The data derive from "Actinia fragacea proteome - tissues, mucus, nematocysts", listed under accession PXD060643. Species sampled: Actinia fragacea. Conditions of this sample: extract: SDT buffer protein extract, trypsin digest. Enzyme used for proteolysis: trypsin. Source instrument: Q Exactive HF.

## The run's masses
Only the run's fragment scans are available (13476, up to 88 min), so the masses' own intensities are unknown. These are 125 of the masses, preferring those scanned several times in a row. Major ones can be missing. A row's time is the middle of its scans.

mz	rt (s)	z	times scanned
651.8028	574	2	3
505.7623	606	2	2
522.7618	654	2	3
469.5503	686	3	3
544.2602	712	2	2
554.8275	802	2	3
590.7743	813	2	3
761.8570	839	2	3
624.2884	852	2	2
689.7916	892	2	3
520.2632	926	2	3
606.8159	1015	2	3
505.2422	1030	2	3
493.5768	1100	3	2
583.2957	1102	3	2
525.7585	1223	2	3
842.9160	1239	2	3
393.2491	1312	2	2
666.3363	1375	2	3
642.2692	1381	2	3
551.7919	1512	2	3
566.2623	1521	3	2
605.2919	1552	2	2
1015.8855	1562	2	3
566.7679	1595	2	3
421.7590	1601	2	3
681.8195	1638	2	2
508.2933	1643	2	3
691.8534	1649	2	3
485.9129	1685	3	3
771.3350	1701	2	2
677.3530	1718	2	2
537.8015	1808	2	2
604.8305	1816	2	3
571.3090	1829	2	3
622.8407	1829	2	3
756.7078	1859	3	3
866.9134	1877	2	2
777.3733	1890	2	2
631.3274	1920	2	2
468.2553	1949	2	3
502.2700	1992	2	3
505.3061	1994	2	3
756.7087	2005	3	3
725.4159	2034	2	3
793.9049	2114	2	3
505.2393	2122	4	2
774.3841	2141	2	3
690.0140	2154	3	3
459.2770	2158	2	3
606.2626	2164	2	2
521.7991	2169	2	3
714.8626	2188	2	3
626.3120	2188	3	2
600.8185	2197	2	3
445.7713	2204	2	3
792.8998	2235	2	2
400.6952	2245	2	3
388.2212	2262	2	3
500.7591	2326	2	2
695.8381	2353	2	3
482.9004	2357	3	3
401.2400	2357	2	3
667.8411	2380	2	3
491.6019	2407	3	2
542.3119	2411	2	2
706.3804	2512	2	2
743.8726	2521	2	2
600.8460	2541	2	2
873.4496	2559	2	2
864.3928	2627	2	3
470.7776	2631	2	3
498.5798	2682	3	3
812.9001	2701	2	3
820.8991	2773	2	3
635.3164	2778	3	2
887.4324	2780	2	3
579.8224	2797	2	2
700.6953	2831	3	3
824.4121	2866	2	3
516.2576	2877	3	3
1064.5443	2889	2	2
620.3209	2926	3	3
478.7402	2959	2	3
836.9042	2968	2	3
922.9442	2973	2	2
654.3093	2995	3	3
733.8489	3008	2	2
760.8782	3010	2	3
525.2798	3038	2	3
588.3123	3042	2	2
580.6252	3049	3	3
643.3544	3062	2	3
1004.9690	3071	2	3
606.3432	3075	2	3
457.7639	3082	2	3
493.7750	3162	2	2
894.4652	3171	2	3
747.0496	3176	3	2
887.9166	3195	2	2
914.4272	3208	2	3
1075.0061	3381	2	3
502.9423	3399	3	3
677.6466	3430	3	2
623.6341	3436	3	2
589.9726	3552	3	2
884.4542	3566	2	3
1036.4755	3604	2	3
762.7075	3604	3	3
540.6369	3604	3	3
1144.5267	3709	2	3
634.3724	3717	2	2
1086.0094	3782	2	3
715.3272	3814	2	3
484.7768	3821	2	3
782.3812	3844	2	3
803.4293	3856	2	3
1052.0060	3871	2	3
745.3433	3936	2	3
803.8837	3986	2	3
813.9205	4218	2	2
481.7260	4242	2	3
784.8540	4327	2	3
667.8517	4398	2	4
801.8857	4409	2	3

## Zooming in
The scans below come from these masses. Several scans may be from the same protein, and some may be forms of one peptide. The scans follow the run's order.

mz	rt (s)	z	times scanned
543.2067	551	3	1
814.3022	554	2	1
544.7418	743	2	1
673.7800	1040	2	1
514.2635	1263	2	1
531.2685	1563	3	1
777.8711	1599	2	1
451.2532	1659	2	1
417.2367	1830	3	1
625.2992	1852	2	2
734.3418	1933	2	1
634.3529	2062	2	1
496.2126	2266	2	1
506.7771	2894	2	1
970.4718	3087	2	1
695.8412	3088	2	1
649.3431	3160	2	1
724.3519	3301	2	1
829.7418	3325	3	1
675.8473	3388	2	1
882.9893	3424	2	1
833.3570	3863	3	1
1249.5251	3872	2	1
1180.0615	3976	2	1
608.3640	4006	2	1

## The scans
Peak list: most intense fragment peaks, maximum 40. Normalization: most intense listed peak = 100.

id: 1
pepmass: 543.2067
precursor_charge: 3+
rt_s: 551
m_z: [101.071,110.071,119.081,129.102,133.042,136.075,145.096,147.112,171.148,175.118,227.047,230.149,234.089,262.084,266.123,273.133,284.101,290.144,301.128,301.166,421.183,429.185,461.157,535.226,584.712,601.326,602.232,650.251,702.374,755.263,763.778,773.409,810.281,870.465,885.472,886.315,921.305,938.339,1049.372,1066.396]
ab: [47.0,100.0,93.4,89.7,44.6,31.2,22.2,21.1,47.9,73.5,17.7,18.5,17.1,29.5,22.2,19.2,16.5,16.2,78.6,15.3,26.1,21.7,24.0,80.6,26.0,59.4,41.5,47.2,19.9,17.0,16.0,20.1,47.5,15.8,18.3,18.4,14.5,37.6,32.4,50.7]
What it could be:
1. TC(+57.02)YHQQC(+57.02)DNMDR: very high, 99%
Annotated peaks:
  101.071 Q immonium
  110.071 H immonium
  133.042 C(cam) immonium
  136.075 Y immonium
  175.118 y1
  234.089 a2
  262.084 b2
  266.123 HQ internal
  273.133 YH-CO internal
  290.144 y2
  301.128 YH internal
  421.183 y3
  429.185 YHQ internal
  461.157 y7-NH3 2+
  535.226 y4
  602.232 y9 2+
  650.251 y5
  755.263 y11-NH3 2+
  763.778 y11 2+
  810.281 y6
  921.305 y7-NH3
  938.339 y7
  1049.372 y8-NH3
  1066.396 y8

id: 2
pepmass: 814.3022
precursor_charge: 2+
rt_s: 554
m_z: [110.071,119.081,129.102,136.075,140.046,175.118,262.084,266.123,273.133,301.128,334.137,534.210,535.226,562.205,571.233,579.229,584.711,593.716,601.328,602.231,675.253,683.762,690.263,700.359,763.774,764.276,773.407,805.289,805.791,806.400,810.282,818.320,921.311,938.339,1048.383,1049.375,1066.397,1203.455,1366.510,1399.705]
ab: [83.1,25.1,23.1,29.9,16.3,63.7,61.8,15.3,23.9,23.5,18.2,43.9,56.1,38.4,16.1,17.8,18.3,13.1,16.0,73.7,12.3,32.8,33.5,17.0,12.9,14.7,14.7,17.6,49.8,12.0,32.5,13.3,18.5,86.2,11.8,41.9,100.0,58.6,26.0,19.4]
The same neutral mass as scan 1, at another charge and at about the same time. Recurring here: scan 1's b2, y1, y4, y6, y7, y8, y9 2+ and y11 2+.
What it could be:
1. TC(+57.02)YHQQC(+57.02)DNMDR: very high, 99%
Annotated peaks:
  110.071 H immonium
  136.075 Y immonium
  175.118 y1
  262.084 b2
  266.123 HQ internal
  273.133 YH-CO internal
  301.128 YH internal
  534.210 a4
  535.226 y4
  562.205 b4
  593.716 y9-NH3 2+
  602.231 y9 2+
  675.253 y10-NH3 2+
  683.762 y10 2+
  690.263 b5
  763.774 y11 2+
  764.276 y11 2+ M+1
  805.289 precursor-H2O 2+
  805.791 precursor-NH3 2+
  810.282 y6
  818.320 b6
  921.311 y7-NH3
  938.339 y7
  1048.383 y8-H2O
  1049.375 y8-NH3
  1066.397 y8
  1203.455 y9
  1366.510 y10

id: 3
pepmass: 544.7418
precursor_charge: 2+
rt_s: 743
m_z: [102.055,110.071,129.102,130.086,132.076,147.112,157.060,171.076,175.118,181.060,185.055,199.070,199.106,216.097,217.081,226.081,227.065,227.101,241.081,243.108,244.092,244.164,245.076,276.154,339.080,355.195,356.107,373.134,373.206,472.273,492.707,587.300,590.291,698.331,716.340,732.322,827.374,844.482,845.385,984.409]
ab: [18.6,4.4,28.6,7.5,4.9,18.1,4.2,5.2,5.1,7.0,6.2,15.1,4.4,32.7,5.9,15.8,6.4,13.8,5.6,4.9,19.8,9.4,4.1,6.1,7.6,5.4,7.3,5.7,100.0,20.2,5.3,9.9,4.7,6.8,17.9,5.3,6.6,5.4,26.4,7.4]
What it could be: unassigned

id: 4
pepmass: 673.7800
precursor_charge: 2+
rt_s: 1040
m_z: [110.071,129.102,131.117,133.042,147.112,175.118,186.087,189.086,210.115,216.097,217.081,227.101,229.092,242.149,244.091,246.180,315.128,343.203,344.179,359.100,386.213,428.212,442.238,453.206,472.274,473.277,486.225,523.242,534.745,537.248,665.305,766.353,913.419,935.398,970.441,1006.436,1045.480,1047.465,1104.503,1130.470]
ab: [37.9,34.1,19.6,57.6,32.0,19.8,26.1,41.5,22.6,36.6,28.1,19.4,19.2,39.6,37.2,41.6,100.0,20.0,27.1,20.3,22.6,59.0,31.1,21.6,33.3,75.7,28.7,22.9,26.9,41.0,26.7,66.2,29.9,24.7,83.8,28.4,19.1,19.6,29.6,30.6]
What it could be:
1. DTC(+57.02)GFTQSTSDK: very high, 99%
Annotated peaks:
  129.102 y1-H2O
  133.042 C(cam) immonium
  147.112 y1
  189.086 a2
  217.081 b2
  359.100 b3-H2O
  537.248 y5
  665.305 y6
  766.353 y7
  913.419 y8
  970.441 y9
  1130.470 y10

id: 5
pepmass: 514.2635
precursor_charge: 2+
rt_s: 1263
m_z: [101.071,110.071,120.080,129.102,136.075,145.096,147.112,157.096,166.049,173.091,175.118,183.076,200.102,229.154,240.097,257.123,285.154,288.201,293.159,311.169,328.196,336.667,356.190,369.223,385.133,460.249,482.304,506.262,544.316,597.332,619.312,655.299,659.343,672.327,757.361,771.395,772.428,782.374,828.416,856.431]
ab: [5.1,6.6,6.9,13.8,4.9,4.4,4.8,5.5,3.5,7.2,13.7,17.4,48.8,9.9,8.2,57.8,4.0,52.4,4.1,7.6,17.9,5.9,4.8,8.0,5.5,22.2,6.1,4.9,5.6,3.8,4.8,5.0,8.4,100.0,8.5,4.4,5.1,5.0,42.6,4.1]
What it could be:
1. AQGVPDGDLR: very high, 99%
Annotated peaks:
  101.071 Q immonium
  129.102 GV-CO internal
  157.096 GV internal
  175.118 y1
  183.076 b2-NH3
  200.102 b2
  240.097 b3-NH3
  257.123 b3
  285.154 QGV internal
  288.201 y2
  328.196 a4
  336.667 y6 2+
  356.190 b4
  385.133 PDGD internal
  460.249 y4
  655.299 y6-NH3
  672.327 y6
  771.395 y7
  828.416 y8

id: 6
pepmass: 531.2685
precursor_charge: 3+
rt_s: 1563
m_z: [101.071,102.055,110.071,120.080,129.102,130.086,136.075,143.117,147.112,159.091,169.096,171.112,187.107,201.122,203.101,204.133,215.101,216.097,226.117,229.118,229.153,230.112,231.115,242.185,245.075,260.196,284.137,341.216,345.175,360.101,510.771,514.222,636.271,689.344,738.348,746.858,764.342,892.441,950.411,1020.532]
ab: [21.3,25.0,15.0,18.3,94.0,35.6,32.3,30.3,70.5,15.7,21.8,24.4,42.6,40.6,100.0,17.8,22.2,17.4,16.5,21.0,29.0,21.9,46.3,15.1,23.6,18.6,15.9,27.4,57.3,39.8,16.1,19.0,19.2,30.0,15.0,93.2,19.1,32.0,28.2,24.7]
What it could be:
1. VDDEIKKDEEMIK: very high, 99%
Annotated peaks:
  102.055 E immonium
  129.102 y1-H2O
  130.086 y1-NH3
  147.112 y1
  187.107 a2
  215.101 b2
  242.185 y2-H2O
  260.196 y2
  360.101 DDE internal
  510.771 y8 2+
  689.344 y11 2+
  738.348 y12-NH3 2+
  746.858 y12 2+
  764.342 y6
  892.441 y7
  1020.532 y8

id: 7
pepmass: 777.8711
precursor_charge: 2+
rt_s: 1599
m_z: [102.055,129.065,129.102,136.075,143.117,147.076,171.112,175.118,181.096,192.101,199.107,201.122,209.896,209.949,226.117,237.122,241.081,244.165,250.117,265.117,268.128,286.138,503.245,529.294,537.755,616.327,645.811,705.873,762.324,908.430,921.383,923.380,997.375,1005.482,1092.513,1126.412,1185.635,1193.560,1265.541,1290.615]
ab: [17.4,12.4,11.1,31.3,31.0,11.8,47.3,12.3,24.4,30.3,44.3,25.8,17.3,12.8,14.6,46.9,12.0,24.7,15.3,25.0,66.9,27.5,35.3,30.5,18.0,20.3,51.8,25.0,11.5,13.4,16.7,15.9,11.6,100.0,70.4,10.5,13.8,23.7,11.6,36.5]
What it could be:
1. YTPTSPEYSPTSPK: very high, 99%
Annotated peaks:
  102.055 E immonium
  129.102 y1-H2O
  136.075 Y immonium
  171.112 TP-CO internal
  181.096 TP-H2O internal
  199.107 TP internal
  237.122 a2
  244.165 y2
  265.117 b2
  268.128 PTS-H2O internal
  286.138 PTS internal
  503.245 y9 2+
  529.294 y5
  537.755 y10-H2O 2+
  616.327 y6
  645.811 y12 2+
  908.430 y8
  1005.482 y9
  1092.513 y10
  1193.560 y11
  1290.615 y12

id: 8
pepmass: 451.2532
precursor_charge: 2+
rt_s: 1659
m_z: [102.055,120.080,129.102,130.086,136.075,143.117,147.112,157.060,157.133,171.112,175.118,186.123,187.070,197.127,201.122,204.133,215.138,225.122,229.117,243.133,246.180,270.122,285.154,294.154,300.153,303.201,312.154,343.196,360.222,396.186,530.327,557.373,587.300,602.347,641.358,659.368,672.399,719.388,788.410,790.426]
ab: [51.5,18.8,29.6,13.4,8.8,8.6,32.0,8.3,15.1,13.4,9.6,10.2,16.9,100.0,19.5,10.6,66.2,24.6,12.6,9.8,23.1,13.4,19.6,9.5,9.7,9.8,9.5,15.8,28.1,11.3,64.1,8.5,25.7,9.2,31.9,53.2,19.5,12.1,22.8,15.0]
What it could be:
1. ELEGLNVK: very high, 99%
Annotated peaks:
  102.055 a1
  129.102 y1-H2O
  130.086 y1-NH3
  143.117 GL-CO internal
  147.112 y1
  171.112 GL internal
  187.070 EG internal
  215.138 a2
  225.122 b2-H2O
  243.133 b2
  246.180 y2
  285.154 GLN internal
  300.153 LEG internal
  343.196 y3-NH3
  360.222 y3
  530.327 y5
  641.358 y6-H2O
  659.368 y6

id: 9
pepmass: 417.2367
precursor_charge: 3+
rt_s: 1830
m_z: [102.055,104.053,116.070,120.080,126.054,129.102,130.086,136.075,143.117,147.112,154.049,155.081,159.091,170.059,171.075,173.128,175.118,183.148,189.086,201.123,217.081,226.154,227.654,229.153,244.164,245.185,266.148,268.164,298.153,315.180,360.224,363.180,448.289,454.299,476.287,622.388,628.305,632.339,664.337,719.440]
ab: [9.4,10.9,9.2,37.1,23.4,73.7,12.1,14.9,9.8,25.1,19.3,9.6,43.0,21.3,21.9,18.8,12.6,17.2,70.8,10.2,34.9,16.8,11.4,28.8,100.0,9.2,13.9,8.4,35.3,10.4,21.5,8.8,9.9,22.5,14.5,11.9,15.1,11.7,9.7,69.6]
What it could be:
1. SEWKPPAPIPK: very high, 99%
Annotated peaks:
  102.055 E immonium
  129.102 y1-H2O
  130.086 y1-NH3
  147.112 y1
  159.091 W immonium
  189.086 a2
  217.081 b2
  226.154 y2-H2O
  227.654 y4 2+
  244.164 y2
  266.148 PPA internal
  315.180 WK internal
  360.224 y7 2+
  363.180 b6 2+
  454.299 y4
  476.287 PPAPI internal
  622.388 y6
  628.305 b5
  719.440 y7

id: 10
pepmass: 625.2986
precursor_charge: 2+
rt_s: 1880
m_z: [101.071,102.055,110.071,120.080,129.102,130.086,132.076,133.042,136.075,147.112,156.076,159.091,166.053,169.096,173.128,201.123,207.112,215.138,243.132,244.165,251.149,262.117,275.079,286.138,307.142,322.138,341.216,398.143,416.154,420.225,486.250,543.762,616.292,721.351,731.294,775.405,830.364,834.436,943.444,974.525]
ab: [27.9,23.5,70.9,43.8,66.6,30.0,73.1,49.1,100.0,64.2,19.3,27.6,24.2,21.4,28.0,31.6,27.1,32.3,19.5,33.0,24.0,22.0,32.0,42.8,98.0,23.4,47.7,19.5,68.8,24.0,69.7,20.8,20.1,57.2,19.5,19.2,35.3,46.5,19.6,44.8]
What it could be:
1. YDHLSDVLC(+57.02)K: very high, 99%
Annotated peaks:
  110.071 H immonium
  129.102 y1-H2O
  130.086 y1-NH3
  133.042 C(cam) immonium
  136.075 Y immonium
  147.112 y1
  173.128 LS-CO internal
  201.123 LS internal
  251.149 HL internal
  307.142 y2
  398.143 b3-H2O
  416.154 b3
  420.225 y3
  486.250 y8 2+
  543.762 y9 2+
  616.292 precursor-H2O 2+
  721.351 y6
  731.294 b6
  830.364 b7
  834.436 y7
  943.444 b8

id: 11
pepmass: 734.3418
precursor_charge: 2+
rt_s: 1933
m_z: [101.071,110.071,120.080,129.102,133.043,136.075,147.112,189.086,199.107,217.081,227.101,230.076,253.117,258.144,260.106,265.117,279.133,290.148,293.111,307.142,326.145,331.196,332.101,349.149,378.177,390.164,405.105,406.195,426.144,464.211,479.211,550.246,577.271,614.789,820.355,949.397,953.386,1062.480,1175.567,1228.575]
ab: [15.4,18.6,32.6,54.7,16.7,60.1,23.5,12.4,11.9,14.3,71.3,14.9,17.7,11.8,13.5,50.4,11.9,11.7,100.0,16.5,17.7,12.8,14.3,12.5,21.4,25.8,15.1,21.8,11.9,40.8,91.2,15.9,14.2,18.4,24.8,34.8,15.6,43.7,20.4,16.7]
What it could be:
1. YEILEDQAQAC(+57.02)K: very high, 99%
Annotated peaks:
  101.071 Q immonium
  129.102 y1-H2O
  133.043 C(cam) immonium
  136.075 Y immonium
  147.112 y1
  265.117 a2
  293.111 b2
  307.142 y2
  378.177 y3
  406.195 b3
  577.271 y5
  820.355 y7
  949.397 y8
  1062.480 y9
  1175.567 y10

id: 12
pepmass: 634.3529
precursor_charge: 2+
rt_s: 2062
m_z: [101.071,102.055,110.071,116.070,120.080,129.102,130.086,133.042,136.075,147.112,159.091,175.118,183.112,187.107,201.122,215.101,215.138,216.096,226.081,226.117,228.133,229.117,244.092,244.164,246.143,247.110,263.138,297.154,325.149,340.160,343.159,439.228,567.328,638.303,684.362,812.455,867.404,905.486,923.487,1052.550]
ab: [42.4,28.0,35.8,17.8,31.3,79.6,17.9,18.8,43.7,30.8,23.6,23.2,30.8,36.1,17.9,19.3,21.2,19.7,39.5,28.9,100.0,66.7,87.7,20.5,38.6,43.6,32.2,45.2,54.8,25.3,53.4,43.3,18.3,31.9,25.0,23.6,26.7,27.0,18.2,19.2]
What it could be:
1. ENVLKPQNVQV: very high, 99%
Annotated peaks:
  101.071 Q immonium
  102.055 a1
  216.096 a2
  226.081 b2-H2O
  228.133 y2-H2O
  229.117 y2-NH3
  244.092 b2
  246.143 y2
  325.149 b3-H2O
  340.160 PQN internal
  343.159 b3
  439.228 PQNV internal
  684.362 y6
  812.455 y7
  923.487 b8

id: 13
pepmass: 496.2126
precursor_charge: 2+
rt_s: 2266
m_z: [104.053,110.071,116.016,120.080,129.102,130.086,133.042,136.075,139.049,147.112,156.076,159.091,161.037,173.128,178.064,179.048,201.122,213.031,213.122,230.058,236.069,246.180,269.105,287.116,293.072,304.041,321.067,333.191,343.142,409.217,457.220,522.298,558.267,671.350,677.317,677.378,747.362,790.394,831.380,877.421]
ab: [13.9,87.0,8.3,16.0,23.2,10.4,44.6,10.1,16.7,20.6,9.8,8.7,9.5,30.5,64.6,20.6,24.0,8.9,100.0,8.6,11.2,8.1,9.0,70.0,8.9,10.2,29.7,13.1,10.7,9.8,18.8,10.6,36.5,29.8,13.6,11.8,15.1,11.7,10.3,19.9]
What it could be: no reliable match

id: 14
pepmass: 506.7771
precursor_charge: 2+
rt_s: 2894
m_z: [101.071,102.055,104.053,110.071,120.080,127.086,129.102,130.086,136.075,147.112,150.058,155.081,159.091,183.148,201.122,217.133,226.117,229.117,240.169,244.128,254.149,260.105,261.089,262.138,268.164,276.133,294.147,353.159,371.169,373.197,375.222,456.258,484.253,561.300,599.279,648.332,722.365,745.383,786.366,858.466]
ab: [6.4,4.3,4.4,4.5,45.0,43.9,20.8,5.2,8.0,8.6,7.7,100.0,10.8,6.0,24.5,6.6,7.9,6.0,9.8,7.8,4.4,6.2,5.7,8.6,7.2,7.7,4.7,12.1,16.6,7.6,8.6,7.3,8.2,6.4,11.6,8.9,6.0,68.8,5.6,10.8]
What it could be:
1. GPLPSWIDK: very high, 99%
Annotated peaks:
  127.086 a2
  129.102 y1-H2O
  130.086 y1-NH3
  147.112 y1
  155.081 b2
  159.091 W immonium
  201.122 ID-CO internal
  229.117 ID internal
  240.169 a3
  244.128 y2-H2O
  262.138 y2
  268.164 b3
  353.159 PSW-H2O internal
  371.169 PSW internal
  373.197 y6 2+
  375.222 y3
  484.253 LPSW internal
  561.300 y4
  599.279 PSWID internal
  648.332 y5
  745.383 y6
  858.466 y7

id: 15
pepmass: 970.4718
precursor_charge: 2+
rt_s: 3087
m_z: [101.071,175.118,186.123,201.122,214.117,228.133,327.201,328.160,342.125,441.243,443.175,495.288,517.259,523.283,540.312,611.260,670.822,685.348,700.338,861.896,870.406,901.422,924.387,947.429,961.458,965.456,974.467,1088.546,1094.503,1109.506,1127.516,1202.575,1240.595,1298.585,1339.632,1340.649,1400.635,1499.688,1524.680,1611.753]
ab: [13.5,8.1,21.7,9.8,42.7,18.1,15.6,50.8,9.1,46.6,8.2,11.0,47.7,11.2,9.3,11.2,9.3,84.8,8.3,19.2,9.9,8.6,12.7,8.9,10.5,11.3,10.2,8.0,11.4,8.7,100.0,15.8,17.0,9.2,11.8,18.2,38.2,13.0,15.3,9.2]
What it could be:
1. NVNLVC(+57.02)LPETDPAPTDGK: very high, 99%
Annotated peaks:
  186.123 a2
  214.117 b2
  228.133 NL internal
  327.201 VNL internal
  328.160 b3
  441.243 b4
  443.175 PETD internal
  517.259 y5
  523.283 b5-NH3
  540.312 b5
  611.260 PETDPA internal
  685.348 y7
  700.338 b6
  901.422 y9
  961.458 precursor-H2O 2+
  1109.506 y11-H2O
  1127.516 y11
  1240.595 y12
  1400.635 y13
  1499.688 y14

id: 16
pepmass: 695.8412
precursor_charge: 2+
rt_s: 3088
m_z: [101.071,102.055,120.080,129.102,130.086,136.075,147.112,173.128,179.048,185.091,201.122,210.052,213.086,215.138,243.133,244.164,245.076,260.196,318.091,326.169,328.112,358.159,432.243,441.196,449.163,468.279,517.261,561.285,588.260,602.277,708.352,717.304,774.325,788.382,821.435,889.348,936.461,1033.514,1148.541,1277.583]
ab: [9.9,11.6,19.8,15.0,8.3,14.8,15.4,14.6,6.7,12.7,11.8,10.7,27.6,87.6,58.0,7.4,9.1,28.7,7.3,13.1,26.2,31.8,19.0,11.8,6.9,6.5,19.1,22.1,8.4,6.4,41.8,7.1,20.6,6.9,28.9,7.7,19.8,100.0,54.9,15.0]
What it could be:
1. IEDPDLFEGDIK: very high, 99%
Annotated peaks:
  102.055 E immonium
  120.080 F immonium
  129.102 y1-H2O
  130.086 y1-NH3
  147.112 y1
  185.091 DP-CO internal
  213.086 DP internal
  215.138 a2
  243.133 b2
  245.076 ED internal
  260.196 y2
  326.169 PDL internal
  328.112 DPD internal
  358.159 b3
  432.243 y4
  441.196 DPDL internal
  449.163 FEGD internal
  517.261 y9 2+
  561.285 y5
  602.277 PDLFE internal
  708.352 y6
  821.435 y7
  936.461 y8
  1033.514 y9
  1148.541 y10
  1277.583 y11

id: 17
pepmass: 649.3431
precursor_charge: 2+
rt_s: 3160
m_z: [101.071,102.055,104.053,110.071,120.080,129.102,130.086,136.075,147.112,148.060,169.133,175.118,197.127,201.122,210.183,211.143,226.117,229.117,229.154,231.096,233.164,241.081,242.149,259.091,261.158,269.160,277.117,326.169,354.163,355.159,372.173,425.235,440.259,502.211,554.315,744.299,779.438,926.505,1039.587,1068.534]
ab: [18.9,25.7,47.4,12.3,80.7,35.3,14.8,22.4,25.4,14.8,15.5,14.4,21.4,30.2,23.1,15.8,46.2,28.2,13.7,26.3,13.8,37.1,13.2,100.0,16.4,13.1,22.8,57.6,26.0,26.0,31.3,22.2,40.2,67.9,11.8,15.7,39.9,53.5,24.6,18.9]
What it could be:
1. EELFEPLPAPR: very high, 99%
Annotated peaks:
  102.055 a1
  120.080 F immonium
  175.118 y1
  211.143 PL internal
  231.096 a2
  233.164 LF-CO internal
  241.081 b2-H2O
  259.091 b2
  261.158 LF internal
  277.117 FE internal
  354.163 b3-H2O
  372.173 b3
  440.259 y4
  779.438 y7
  926.505 y8
  1039.587 y9

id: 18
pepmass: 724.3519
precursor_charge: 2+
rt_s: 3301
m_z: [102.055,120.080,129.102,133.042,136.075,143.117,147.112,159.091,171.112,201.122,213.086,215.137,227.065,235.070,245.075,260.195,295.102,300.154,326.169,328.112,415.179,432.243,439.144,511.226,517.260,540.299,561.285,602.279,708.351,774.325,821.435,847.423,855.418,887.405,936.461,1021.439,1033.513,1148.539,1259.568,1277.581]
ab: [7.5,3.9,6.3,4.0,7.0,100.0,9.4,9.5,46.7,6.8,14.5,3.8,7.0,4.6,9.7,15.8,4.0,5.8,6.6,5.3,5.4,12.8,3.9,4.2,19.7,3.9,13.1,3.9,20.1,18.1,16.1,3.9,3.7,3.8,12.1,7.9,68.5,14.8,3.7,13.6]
Relative to scan 16, the neutral mass is about 57.02 Da heavier. The peaks in common include that scan's y5, y6, y7, y8, y9, y9 2+, y10 and y11. Moved by the same mass: scan 16's b2 to 300.154 (b3 here), b3 to 415.179 (b4 here).
What it could be:
1. GIEDPDLFEGDIK: very high, 99%
Annotated peaks:
  102.055 E immonium
  120.080 F immonium
  129.102 y1-H2O
  143.117 a2
  147.112 y1
  171.112 b2
  213.086 DP internal
  227.065 ED-H2O internal
  245.075 ED internal
  260.195 y2
  300.154 b3
  326.169 PDL internal
  328.112 DPD internal
  415.179 b4
  432.243 y4
  517.260 y9 2+
  561.285 y5
  602.279 PDLFE internal
  708.351 y6
  821.435 y7
  887.405 b8
  936.461 y8
  1033.513 y9
  1148.539 y10
  1259.568 y11-H2O
  1277.581 y11

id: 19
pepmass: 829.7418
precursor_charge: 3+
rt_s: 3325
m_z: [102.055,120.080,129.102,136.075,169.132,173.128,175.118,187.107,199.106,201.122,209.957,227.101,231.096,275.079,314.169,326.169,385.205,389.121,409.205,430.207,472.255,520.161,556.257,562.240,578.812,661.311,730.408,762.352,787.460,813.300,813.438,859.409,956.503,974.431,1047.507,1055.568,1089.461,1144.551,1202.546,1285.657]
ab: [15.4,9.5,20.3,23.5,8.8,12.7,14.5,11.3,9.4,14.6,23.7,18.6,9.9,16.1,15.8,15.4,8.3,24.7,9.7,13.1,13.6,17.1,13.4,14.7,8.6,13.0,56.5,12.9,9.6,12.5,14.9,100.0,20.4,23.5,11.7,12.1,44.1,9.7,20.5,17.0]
What it could be:
1. KEYPVLPEVTEIDDPTVEEER: very high, 99%
Annotated peaks:
  102.055 E immonium
  136.075 Y immonium
  173.128 VT-CO internal
  175.118 y1
  199.106 PT internal
  201.122 VT internal
  227.101 PE internal
  231.096 TE internal
  326.169 PEV internal
  430.207 y7 2+
  556.257 PEVTE internal
  562.240 y4
  578.812 b10 2+
  661.311 y5
  730.408 b6
  762.352 y6
  859.409 y7
  956.503 b8
  974.431 y8
  1055.568 b9
  1089.461 y9
  1202.546 y10
  1285.657 b11

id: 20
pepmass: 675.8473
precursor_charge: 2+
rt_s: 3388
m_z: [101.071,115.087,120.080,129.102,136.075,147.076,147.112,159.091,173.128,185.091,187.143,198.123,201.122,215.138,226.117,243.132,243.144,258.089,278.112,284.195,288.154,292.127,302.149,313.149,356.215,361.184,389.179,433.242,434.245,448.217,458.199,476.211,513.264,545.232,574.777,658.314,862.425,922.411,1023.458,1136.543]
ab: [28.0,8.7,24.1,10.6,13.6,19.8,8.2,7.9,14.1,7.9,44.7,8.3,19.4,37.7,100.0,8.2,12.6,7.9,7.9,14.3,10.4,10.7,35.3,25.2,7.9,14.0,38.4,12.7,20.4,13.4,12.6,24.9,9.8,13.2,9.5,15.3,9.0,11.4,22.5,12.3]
What it could be:
1. TLITTMEELDGK: high, 90%
Annotated peaks:
  129.102 y1-H2O
  147.112 y1
  187.143 a2
  215.138 b2
  922.411 y8
  1023.458 y9
  1136.543 y10

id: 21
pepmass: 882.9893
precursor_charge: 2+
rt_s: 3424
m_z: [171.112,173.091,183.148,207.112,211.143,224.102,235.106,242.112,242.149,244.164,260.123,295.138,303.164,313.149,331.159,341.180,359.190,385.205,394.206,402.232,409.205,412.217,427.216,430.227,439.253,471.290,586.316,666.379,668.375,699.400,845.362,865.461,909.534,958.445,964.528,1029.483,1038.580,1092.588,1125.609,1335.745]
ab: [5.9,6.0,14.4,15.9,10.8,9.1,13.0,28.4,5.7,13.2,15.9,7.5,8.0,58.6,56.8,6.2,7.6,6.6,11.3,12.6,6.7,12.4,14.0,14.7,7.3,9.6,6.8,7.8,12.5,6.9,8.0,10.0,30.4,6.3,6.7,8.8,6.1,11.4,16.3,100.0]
What it could be:
1. ASTAVPLSEPILDVQPK: very high, 99%
Annotated peaks:
  171.112 AV internal
  173.091 TA internal
  183.148 PL-CO internal
  211.143 PL internal
  242.112 b3-H2O
  244.164 y2
  260.123 b3
  303.164 a4
  313.149 b4-H2O
  331.159 b4
  359.190 STAV internal
  402.232 a5
  412.217 b5-H2O
  427.216 PLSE internal
  430.227 b5
  439.253 PILD internal
  471.290 y4
  586.316 y5
  666.379 PILDVQ internal
  668.375 y12 2+
  699.400 y6
  909.534 y8
  1038.580 y9
  1125.609 y10
  1335.745 y12

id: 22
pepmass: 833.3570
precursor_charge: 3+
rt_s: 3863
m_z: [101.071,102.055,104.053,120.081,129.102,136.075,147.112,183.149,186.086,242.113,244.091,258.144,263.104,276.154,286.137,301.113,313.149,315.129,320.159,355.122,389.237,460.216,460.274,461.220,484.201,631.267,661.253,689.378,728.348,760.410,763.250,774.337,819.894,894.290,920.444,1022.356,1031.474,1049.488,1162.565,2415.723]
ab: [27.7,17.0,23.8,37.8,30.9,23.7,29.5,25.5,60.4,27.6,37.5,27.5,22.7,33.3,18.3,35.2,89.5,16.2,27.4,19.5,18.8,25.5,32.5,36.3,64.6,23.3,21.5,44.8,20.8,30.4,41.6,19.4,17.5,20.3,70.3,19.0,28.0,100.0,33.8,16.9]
What it could be:
1. NADMSEDMQQDAIEC(+57.02)ATQAIEK: very high, 99%
Annotated peaks:
  101.071 Q immonium
  102.055 E immonium
  104.053 M immonium
  129.102 y1-H2O
  147.112 y1
  186.086 b2
  244.091 QD internal
  258.144 y2-H2O
  276.154 y2
  301.113 b3
  315.129 QDA internal
  389.237 y3
  460.274 y4
  689.378 y6
  760.410 y7
  763.250 b7
  894.290 b8
  920.444 y8
  1022.356 b9
  1031.474 y9-H2O
  1049.488 y9
  1162.565 y10

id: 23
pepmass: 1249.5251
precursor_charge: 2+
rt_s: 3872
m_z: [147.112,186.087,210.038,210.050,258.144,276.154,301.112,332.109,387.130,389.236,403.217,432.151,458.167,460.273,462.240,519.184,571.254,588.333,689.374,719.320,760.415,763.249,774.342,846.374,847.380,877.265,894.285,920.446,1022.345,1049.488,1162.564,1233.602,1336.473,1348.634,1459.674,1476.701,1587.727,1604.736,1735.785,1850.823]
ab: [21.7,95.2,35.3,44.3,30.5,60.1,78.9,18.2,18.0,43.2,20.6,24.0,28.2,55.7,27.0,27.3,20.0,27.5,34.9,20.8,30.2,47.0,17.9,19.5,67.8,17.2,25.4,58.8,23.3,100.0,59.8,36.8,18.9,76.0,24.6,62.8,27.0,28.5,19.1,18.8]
The same neutral mass as scan 22, in a different charge state and at about the same time. Recurring here: scan 22's y2, y3, y4, y6, y7, y8, y9 and y10.
What it could be:
1. NADMSEDMQQDAIEC(+57.02)ATQAIEK: very high, 99%
Annotated peaks:
  147.112 y1
  186.087 b2
  258.144 y2-H2O
  276.154 y2
  301.112 b3
  332.109 SED internal
  389.236 y3
  432.151 b4
  460.273 y4
  519.184 b5
  588.333 y5
  689.374 y6
  760.415 y7
  763.249 b7
  877.265 b8-NH3
  894.285 b8
  920.446 y8
  1022.345 b9
  1049.488 y9
  1162.564 y10
  1233.602 y11
  1336.473 b12
  1348.634 y12
  1459.674 y13-NH3
  1476.701 y13
  1587.727 y14-NH3
  1604.736 y14
  1735.785 y15
  1850.823 y16

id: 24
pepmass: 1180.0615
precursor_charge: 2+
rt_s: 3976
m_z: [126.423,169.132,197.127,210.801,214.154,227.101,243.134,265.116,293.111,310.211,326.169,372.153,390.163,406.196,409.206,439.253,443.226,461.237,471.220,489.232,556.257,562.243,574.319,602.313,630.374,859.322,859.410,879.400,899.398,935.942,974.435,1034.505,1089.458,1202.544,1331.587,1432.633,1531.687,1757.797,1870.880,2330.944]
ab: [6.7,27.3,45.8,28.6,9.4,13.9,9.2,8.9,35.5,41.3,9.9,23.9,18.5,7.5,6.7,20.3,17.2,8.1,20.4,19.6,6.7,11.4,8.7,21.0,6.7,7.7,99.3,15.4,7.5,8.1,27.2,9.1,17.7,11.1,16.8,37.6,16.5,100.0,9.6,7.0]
Compared with scan 19, the neutral mass is about 128.10 Da lighter. Recurring here: that scan's y4, y7, y8, y9 and y10. Moved by the same mass: scan 19's b6 to 602.313 (b5 here).
What it could be:
1. EYPVLPEVTEIDDPTVEEER: very high, 99%
Annotated peaks:
  169.132 PV-CO internal
  197.127 PV internal
  227.101 PE internal
  243.134 EI internal
  265.116 a2
  293.111 b2
  310.211 PVL internal
  326.169 PEV internal
  372.153 b3-H2O
  390.163 b3
  439.253 VLPE internal
  461.237 a4
  471.220 b4-H2O
  489.232 b4
  556.257 PEVTE internal
  562.243 y4
  574.319 a5
  602.313 b5
  859.410 y7
  879.400 y15 2+
  935.942 y16 2+
  974.435 y8
  1089.458 y9
  1202.544 y10
  1331.587 y11
  1432.633 y12
  1757.797 y15
  1870.880 y16

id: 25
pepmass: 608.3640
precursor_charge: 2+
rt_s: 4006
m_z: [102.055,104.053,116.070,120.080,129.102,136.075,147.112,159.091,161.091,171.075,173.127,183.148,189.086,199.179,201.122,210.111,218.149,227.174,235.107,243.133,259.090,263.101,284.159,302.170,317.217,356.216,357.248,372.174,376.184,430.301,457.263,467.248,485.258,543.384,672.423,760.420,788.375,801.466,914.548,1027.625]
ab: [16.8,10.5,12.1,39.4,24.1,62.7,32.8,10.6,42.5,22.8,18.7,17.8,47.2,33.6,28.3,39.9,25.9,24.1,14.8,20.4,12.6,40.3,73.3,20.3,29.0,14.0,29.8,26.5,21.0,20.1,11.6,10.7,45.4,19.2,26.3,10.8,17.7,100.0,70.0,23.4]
What it could be:
1. TSLLEEIIVAK: very high, 99%
Annotated peaks:
  102.055 E immonium
  129.102 y1-H2O
  147.112 y1
  161.091 a2
  171.075 b2-H2O
  189.086 b2
  199.179 LL-CO internal
  201.122 y2-NH3
  218.149 y2
  227.174 LL internal
  243.133 LE internal
  259.090 EE internal
  284.159 b3-H2O
  302.170 b3
  317.217 y3
  356.216 LLE internal
  372.174 LEE internal
  430.301 y4
  485.258 LLEE internal
  543.384 y5
  672.423 y6
  801.466 y7
  914.548 y8
  1027.625 y9

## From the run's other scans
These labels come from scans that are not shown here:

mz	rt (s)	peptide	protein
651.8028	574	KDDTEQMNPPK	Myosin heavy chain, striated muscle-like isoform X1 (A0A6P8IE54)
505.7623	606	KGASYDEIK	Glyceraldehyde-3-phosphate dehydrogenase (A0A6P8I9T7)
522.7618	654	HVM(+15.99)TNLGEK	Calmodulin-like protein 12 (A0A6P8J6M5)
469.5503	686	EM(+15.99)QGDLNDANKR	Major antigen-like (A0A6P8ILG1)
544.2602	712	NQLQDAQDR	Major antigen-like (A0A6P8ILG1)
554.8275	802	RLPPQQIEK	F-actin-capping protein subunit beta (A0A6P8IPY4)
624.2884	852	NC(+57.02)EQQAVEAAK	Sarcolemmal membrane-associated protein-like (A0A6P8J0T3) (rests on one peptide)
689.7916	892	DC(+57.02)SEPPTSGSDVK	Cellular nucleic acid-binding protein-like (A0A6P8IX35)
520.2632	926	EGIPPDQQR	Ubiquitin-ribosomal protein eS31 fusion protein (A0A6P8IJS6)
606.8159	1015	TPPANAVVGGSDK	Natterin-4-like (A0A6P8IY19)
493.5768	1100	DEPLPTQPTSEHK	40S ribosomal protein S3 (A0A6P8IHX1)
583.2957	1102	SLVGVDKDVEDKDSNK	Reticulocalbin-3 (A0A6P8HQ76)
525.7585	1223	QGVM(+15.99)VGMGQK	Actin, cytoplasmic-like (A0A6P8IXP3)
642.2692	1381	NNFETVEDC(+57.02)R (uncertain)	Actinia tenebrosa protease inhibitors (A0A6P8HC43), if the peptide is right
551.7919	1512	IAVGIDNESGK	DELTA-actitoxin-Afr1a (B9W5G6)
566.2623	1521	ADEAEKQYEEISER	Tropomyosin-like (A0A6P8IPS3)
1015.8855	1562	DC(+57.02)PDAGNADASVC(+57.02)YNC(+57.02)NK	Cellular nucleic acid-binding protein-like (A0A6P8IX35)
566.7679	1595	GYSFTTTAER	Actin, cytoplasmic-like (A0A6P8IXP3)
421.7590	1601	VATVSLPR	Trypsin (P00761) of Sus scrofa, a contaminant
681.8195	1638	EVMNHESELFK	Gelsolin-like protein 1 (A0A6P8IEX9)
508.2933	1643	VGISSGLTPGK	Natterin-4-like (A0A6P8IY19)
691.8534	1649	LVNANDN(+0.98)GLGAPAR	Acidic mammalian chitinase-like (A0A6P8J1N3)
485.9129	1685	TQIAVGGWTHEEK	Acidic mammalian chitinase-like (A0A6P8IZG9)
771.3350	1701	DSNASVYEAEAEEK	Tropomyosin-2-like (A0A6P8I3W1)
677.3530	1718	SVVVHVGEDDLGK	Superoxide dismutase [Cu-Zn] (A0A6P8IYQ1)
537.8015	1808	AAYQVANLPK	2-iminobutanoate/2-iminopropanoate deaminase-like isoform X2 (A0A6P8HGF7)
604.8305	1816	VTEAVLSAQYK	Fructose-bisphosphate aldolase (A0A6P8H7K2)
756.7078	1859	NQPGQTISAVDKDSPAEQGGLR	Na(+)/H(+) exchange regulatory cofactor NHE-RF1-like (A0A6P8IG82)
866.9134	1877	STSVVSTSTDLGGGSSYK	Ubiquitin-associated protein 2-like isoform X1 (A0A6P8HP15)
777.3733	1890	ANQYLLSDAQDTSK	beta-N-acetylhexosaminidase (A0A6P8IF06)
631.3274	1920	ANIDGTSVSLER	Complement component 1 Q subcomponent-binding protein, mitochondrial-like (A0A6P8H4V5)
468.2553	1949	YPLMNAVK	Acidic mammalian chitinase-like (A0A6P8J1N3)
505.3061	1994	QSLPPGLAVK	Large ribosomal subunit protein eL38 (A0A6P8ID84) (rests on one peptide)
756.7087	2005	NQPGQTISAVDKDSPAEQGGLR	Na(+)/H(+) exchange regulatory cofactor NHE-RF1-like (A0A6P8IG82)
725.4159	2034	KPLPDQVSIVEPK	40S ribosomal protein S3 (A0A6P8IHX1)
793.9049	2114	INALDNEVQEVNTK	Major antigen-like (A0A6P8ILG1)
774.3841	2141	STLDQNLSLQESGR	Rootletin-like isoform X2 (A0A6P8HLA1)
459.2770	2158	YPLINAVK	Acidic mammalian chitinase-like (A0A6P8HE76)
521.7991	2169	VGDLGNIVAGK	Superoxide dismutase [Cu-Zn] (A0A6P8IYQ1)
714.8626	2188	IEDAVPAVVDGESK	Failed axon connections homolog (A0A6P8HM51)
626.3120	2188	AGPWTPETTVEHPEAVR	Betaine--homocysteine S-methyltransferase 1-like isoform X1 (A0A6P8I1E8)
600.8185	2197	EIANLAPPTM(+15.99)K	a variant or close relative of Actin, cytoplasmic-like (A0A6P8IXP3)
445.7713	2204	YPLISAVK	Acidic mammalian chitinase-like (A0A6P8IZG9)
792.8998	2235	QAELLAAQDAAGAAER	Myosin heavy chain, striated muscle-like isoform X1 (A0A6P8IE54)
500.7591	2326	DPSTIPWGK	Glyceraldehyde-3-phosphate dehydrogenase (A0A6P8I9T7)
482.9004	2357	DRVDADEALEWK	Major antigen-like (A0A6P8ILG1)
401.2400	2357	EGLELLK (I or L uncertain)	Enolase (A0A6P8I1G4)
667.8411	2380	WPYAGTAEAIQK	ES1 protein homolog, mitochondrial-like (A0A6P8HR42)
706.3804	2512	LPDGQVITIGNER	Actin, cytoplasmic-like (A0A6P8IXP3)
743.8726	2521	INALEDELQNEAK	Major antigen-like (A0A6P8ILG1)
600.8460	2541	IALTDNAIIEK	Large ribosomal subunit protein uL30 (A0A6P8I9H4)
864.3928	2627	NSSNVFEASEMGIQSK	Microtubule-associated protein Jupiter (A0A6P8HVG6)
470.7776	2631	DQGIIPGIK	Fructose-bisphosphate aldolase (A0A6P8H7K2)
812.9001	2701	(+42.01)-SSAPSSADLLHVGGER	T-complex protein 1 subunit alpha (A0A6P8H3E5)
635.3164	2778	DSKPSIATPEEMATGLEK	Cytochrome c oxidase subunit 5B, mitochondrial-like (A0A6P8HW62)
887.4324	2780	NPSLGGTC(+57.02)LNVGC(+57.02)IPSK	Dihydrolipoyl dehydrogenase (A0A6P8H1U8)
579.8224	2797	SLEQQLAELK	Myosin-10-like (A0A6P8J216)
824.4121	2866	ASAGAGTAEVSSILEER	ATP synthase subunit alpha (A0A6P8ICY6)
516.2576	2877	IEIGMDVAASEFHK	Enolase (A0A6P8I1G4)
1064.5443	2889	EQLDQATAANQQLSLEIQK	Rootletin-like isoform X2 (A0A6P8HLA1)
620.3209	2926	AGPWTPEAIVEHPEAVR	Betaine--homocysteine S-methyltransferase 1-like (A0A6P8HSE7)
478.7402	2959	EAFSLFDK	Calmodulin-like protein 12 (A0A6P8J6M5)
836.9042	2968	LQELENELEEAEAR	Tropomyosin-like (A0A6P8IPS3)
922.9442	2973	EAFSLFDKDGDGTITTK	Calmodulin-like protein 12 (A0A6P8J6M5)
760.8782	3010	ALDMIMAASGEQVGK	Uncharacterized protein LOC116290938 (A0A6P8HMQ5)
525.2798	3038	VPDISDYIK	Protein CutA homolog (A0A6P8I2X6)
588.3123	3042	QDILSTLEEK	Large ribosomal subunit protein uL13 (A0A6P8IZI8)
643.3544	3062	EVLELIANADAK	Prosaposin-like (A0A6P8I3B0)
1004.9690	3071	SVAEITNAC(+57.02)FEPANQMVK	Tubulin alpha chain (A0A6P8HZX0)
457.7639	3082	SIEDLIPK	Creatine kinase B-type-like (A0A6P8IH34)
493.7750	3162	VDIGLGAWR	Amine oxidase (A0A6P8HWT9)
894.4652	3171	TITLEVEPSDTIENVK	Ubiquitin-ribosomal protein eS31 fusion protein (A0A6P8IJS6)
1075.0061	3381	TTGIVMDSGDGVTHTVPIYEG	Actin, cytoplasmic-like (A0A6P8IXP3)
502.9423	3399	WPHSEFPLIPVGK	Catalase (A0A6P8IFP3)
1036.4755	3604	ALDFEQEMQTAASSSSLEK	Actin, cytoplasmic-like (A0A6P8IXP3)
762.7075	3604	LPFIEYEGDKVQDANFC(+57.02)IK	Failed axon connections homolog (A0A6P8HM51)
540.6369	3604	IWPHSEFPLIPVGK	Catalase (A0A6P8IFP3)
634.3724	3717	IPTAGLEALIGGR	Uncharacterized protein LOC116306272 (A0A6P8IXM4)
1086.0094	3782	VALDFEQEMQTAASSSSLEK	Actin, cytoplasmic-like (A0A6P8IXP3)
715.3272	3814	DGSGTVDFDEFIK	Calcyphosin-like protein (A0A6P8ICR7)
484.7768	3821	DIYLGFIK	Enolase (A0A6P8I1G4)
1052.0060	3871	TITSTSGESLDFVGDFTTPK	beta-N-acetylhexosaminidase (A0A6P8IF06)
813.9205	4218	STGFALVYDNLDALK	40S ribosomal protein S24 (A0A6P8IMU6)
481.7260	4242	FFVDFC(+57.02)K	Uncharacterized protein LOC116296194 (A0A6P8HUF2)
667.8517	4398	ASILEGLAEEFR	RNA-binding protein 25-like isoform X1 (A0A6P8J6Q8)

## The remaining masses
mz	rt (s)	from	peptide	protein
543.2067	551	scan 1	TC(+57.02)YHQQC(+57.02)DNMDR	Uncharacterized protein LOC116286317 (A0A6P8H7E4)
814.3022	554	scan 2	TC(+57.02)YHQQC(+57.02)DNMDR	Uncharacterized protein LOC116286317 (A0A6P8H7E4)
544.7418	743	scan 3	unknown	-
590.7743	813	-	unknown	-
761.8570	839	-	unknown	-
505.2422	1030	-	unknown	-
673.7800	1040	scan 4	DTC(+57.02)GFTQSTSDK	MAM and LDL-receptor class A domain-containing protein 2-like (A0A6P8HHH5)
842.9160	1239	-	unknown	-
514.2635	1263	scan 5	AQGVPDGDLR	lysozyme (A0A6P8HMR8)
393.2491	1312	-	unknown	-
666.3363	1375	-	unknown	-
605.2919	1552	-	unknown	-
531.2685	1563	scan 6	VDDEIKKDEEMIK	Uncharacterized protein LOC116306425 isoform X1 (A0A6P8IYU9)
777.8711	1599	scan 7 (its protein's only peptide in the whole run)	YTPTSPEYSPTSPK	DNA-directed RNA polymerase subunit (A0A6P8I321) (rests on one peptide)
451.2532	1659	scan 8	ELEGLNVK	Ran-specific GTPase-activating protein-like (A0A6P8HZZ7)
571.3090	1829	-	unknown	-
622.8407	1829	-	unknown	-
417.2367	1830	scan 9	SEWKPPAPIPK	Radial spoke head protein 4 homolog A-like (A0A6P8J0G5)
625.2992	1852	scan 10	YDHLSDVLC(+57.02)K	Radial spoke head protein 4 homolog A-like (A0A6P8J0G5)
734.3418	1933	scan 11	YEILEDQAQAC(+57.02)K	14-3-3-like protein 2 (A0A6P8H7Y1)
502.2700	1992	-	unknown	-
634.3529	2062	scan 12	ENVLKPQNVQV	Cytochrome b-c1 complex subunit 2, mitochondrial-like (A0A6P8I9F6)
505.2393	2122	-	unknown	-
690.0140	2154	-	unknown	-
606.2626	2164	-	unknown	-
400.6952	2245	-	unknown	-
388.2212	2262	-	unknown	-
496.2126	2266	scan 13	unknown	-
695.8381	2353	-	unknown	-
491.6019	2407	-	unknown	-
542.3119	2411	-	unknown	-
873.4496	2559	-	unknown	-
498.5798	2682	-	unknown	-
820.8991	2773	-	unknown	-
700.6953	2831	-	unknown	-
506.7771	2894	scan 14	GPLPSWIDK	Uncharacterized protein LOC116306425 isoform X1 (A0A6P8IYU9)
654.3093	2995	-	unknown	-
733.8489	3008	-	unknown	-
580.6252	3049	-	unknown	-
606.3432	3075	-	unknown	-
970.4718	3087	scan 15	NVNLVC(+57.02)LPETDPAPTDGK	MAM and LDL-receptor class A domain-containing protein 2-like (A0A6P8HHH5)
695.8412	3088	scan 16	IEDPDLFEGDIK	MAM and LDL-receptor class A domain-containing protein 2-like (A0A6P8HHH5)
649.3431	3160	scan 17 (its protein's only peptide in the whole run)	EELFEPLPAPR	Dynein axonemal assembly factor 4 (A0A6P8HSF2) (rests on one peptide)
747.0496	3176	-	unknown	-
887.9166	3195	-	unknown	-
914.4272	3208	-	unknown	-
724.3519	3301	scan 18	GIEDPDLFEGDIK	a variant or close relative of MAM and LDL-receptor class A domain-containing protein 2-like (A0A6P8HHH5)
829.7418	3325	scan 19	KEYPVLPEVTEIDDPTVEEER	Radial spoke head protein 4 homolog A-like (A0A6P8J0G5)
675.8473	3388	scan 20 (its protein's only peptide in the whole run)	TLITTMEELDGK	Biogenesis of lysosome-related organelles complex 1 subunit 2-like (A0A6P8I9C3) (rests on one peptide)
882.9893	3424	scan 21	ASTAVPLSEPILDVQPK	Cytochrome b-c1 complex subunit 2, mitochondrial-like (A0A6P8I9F6)
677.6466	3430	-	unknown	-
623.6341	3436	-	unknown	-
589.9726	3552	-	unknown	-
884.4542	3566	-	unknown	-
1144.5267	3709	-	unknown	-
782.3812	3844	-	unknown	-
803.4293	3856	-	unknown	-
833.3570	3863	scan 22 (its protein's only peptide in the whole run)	NADMSEDMQQDAIEC(+57.02)ATQAIEK	Dynein light chain (A0A6P8H226) (rests on one peptide)
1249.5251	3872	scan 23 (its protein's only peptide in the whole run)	NADMSEDMQQDAIEC(+57.02)ATQAIEK	Dynein light chain (A0A6P8H226) (rests on one peptide)
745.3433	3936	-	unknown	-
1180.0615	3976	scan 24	EYPVLPEVTEIDDPTVEEER	Radial spoke head protein 4 homolog A-like (A0A6P8J0G5)
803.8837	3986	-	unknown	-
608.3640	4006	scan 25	TSLLEEIIVAK	Uncharacterized protein LOC116305922 (A0A6P8IX98)
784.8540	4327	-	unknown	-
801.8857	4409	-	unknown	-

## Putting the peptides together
- Scans 4, 15, 16 and 18: 4 peptides of MAM and LDL-receptor class A domain-containing protein 2-like (LOC116289314, A0A6P8HHH5, Actinia tenebrosa) or of its close relatives.
- Scans 6 and 14: 2 peptides of Uncharacterized protein LOC116306425 isoform X1 (LOC116306425, A0A6P8IYU9, Actinia tenebrosa). These scans cover residues 733-745 and 1059-1067 of its 1278 residues.
- Scans 9, 10, 19 and 24: 4 peptides of Radial spoke head protein 4 homolog A-like (LOC116306971, A0A6P8J0G5, Actinia tenebrosa). These scans cover residues 24-33, 205-215 and 464-484 of its 510 residues.
- Scans 12 and 21: 2 peptides of Cytochrome b-c1 complex subunit 2, mitochondrial-like (LOC116297235, A0A6P8I9F6, Actinia tenebrosa). These scans cover residues 27-54 of its 704 residues.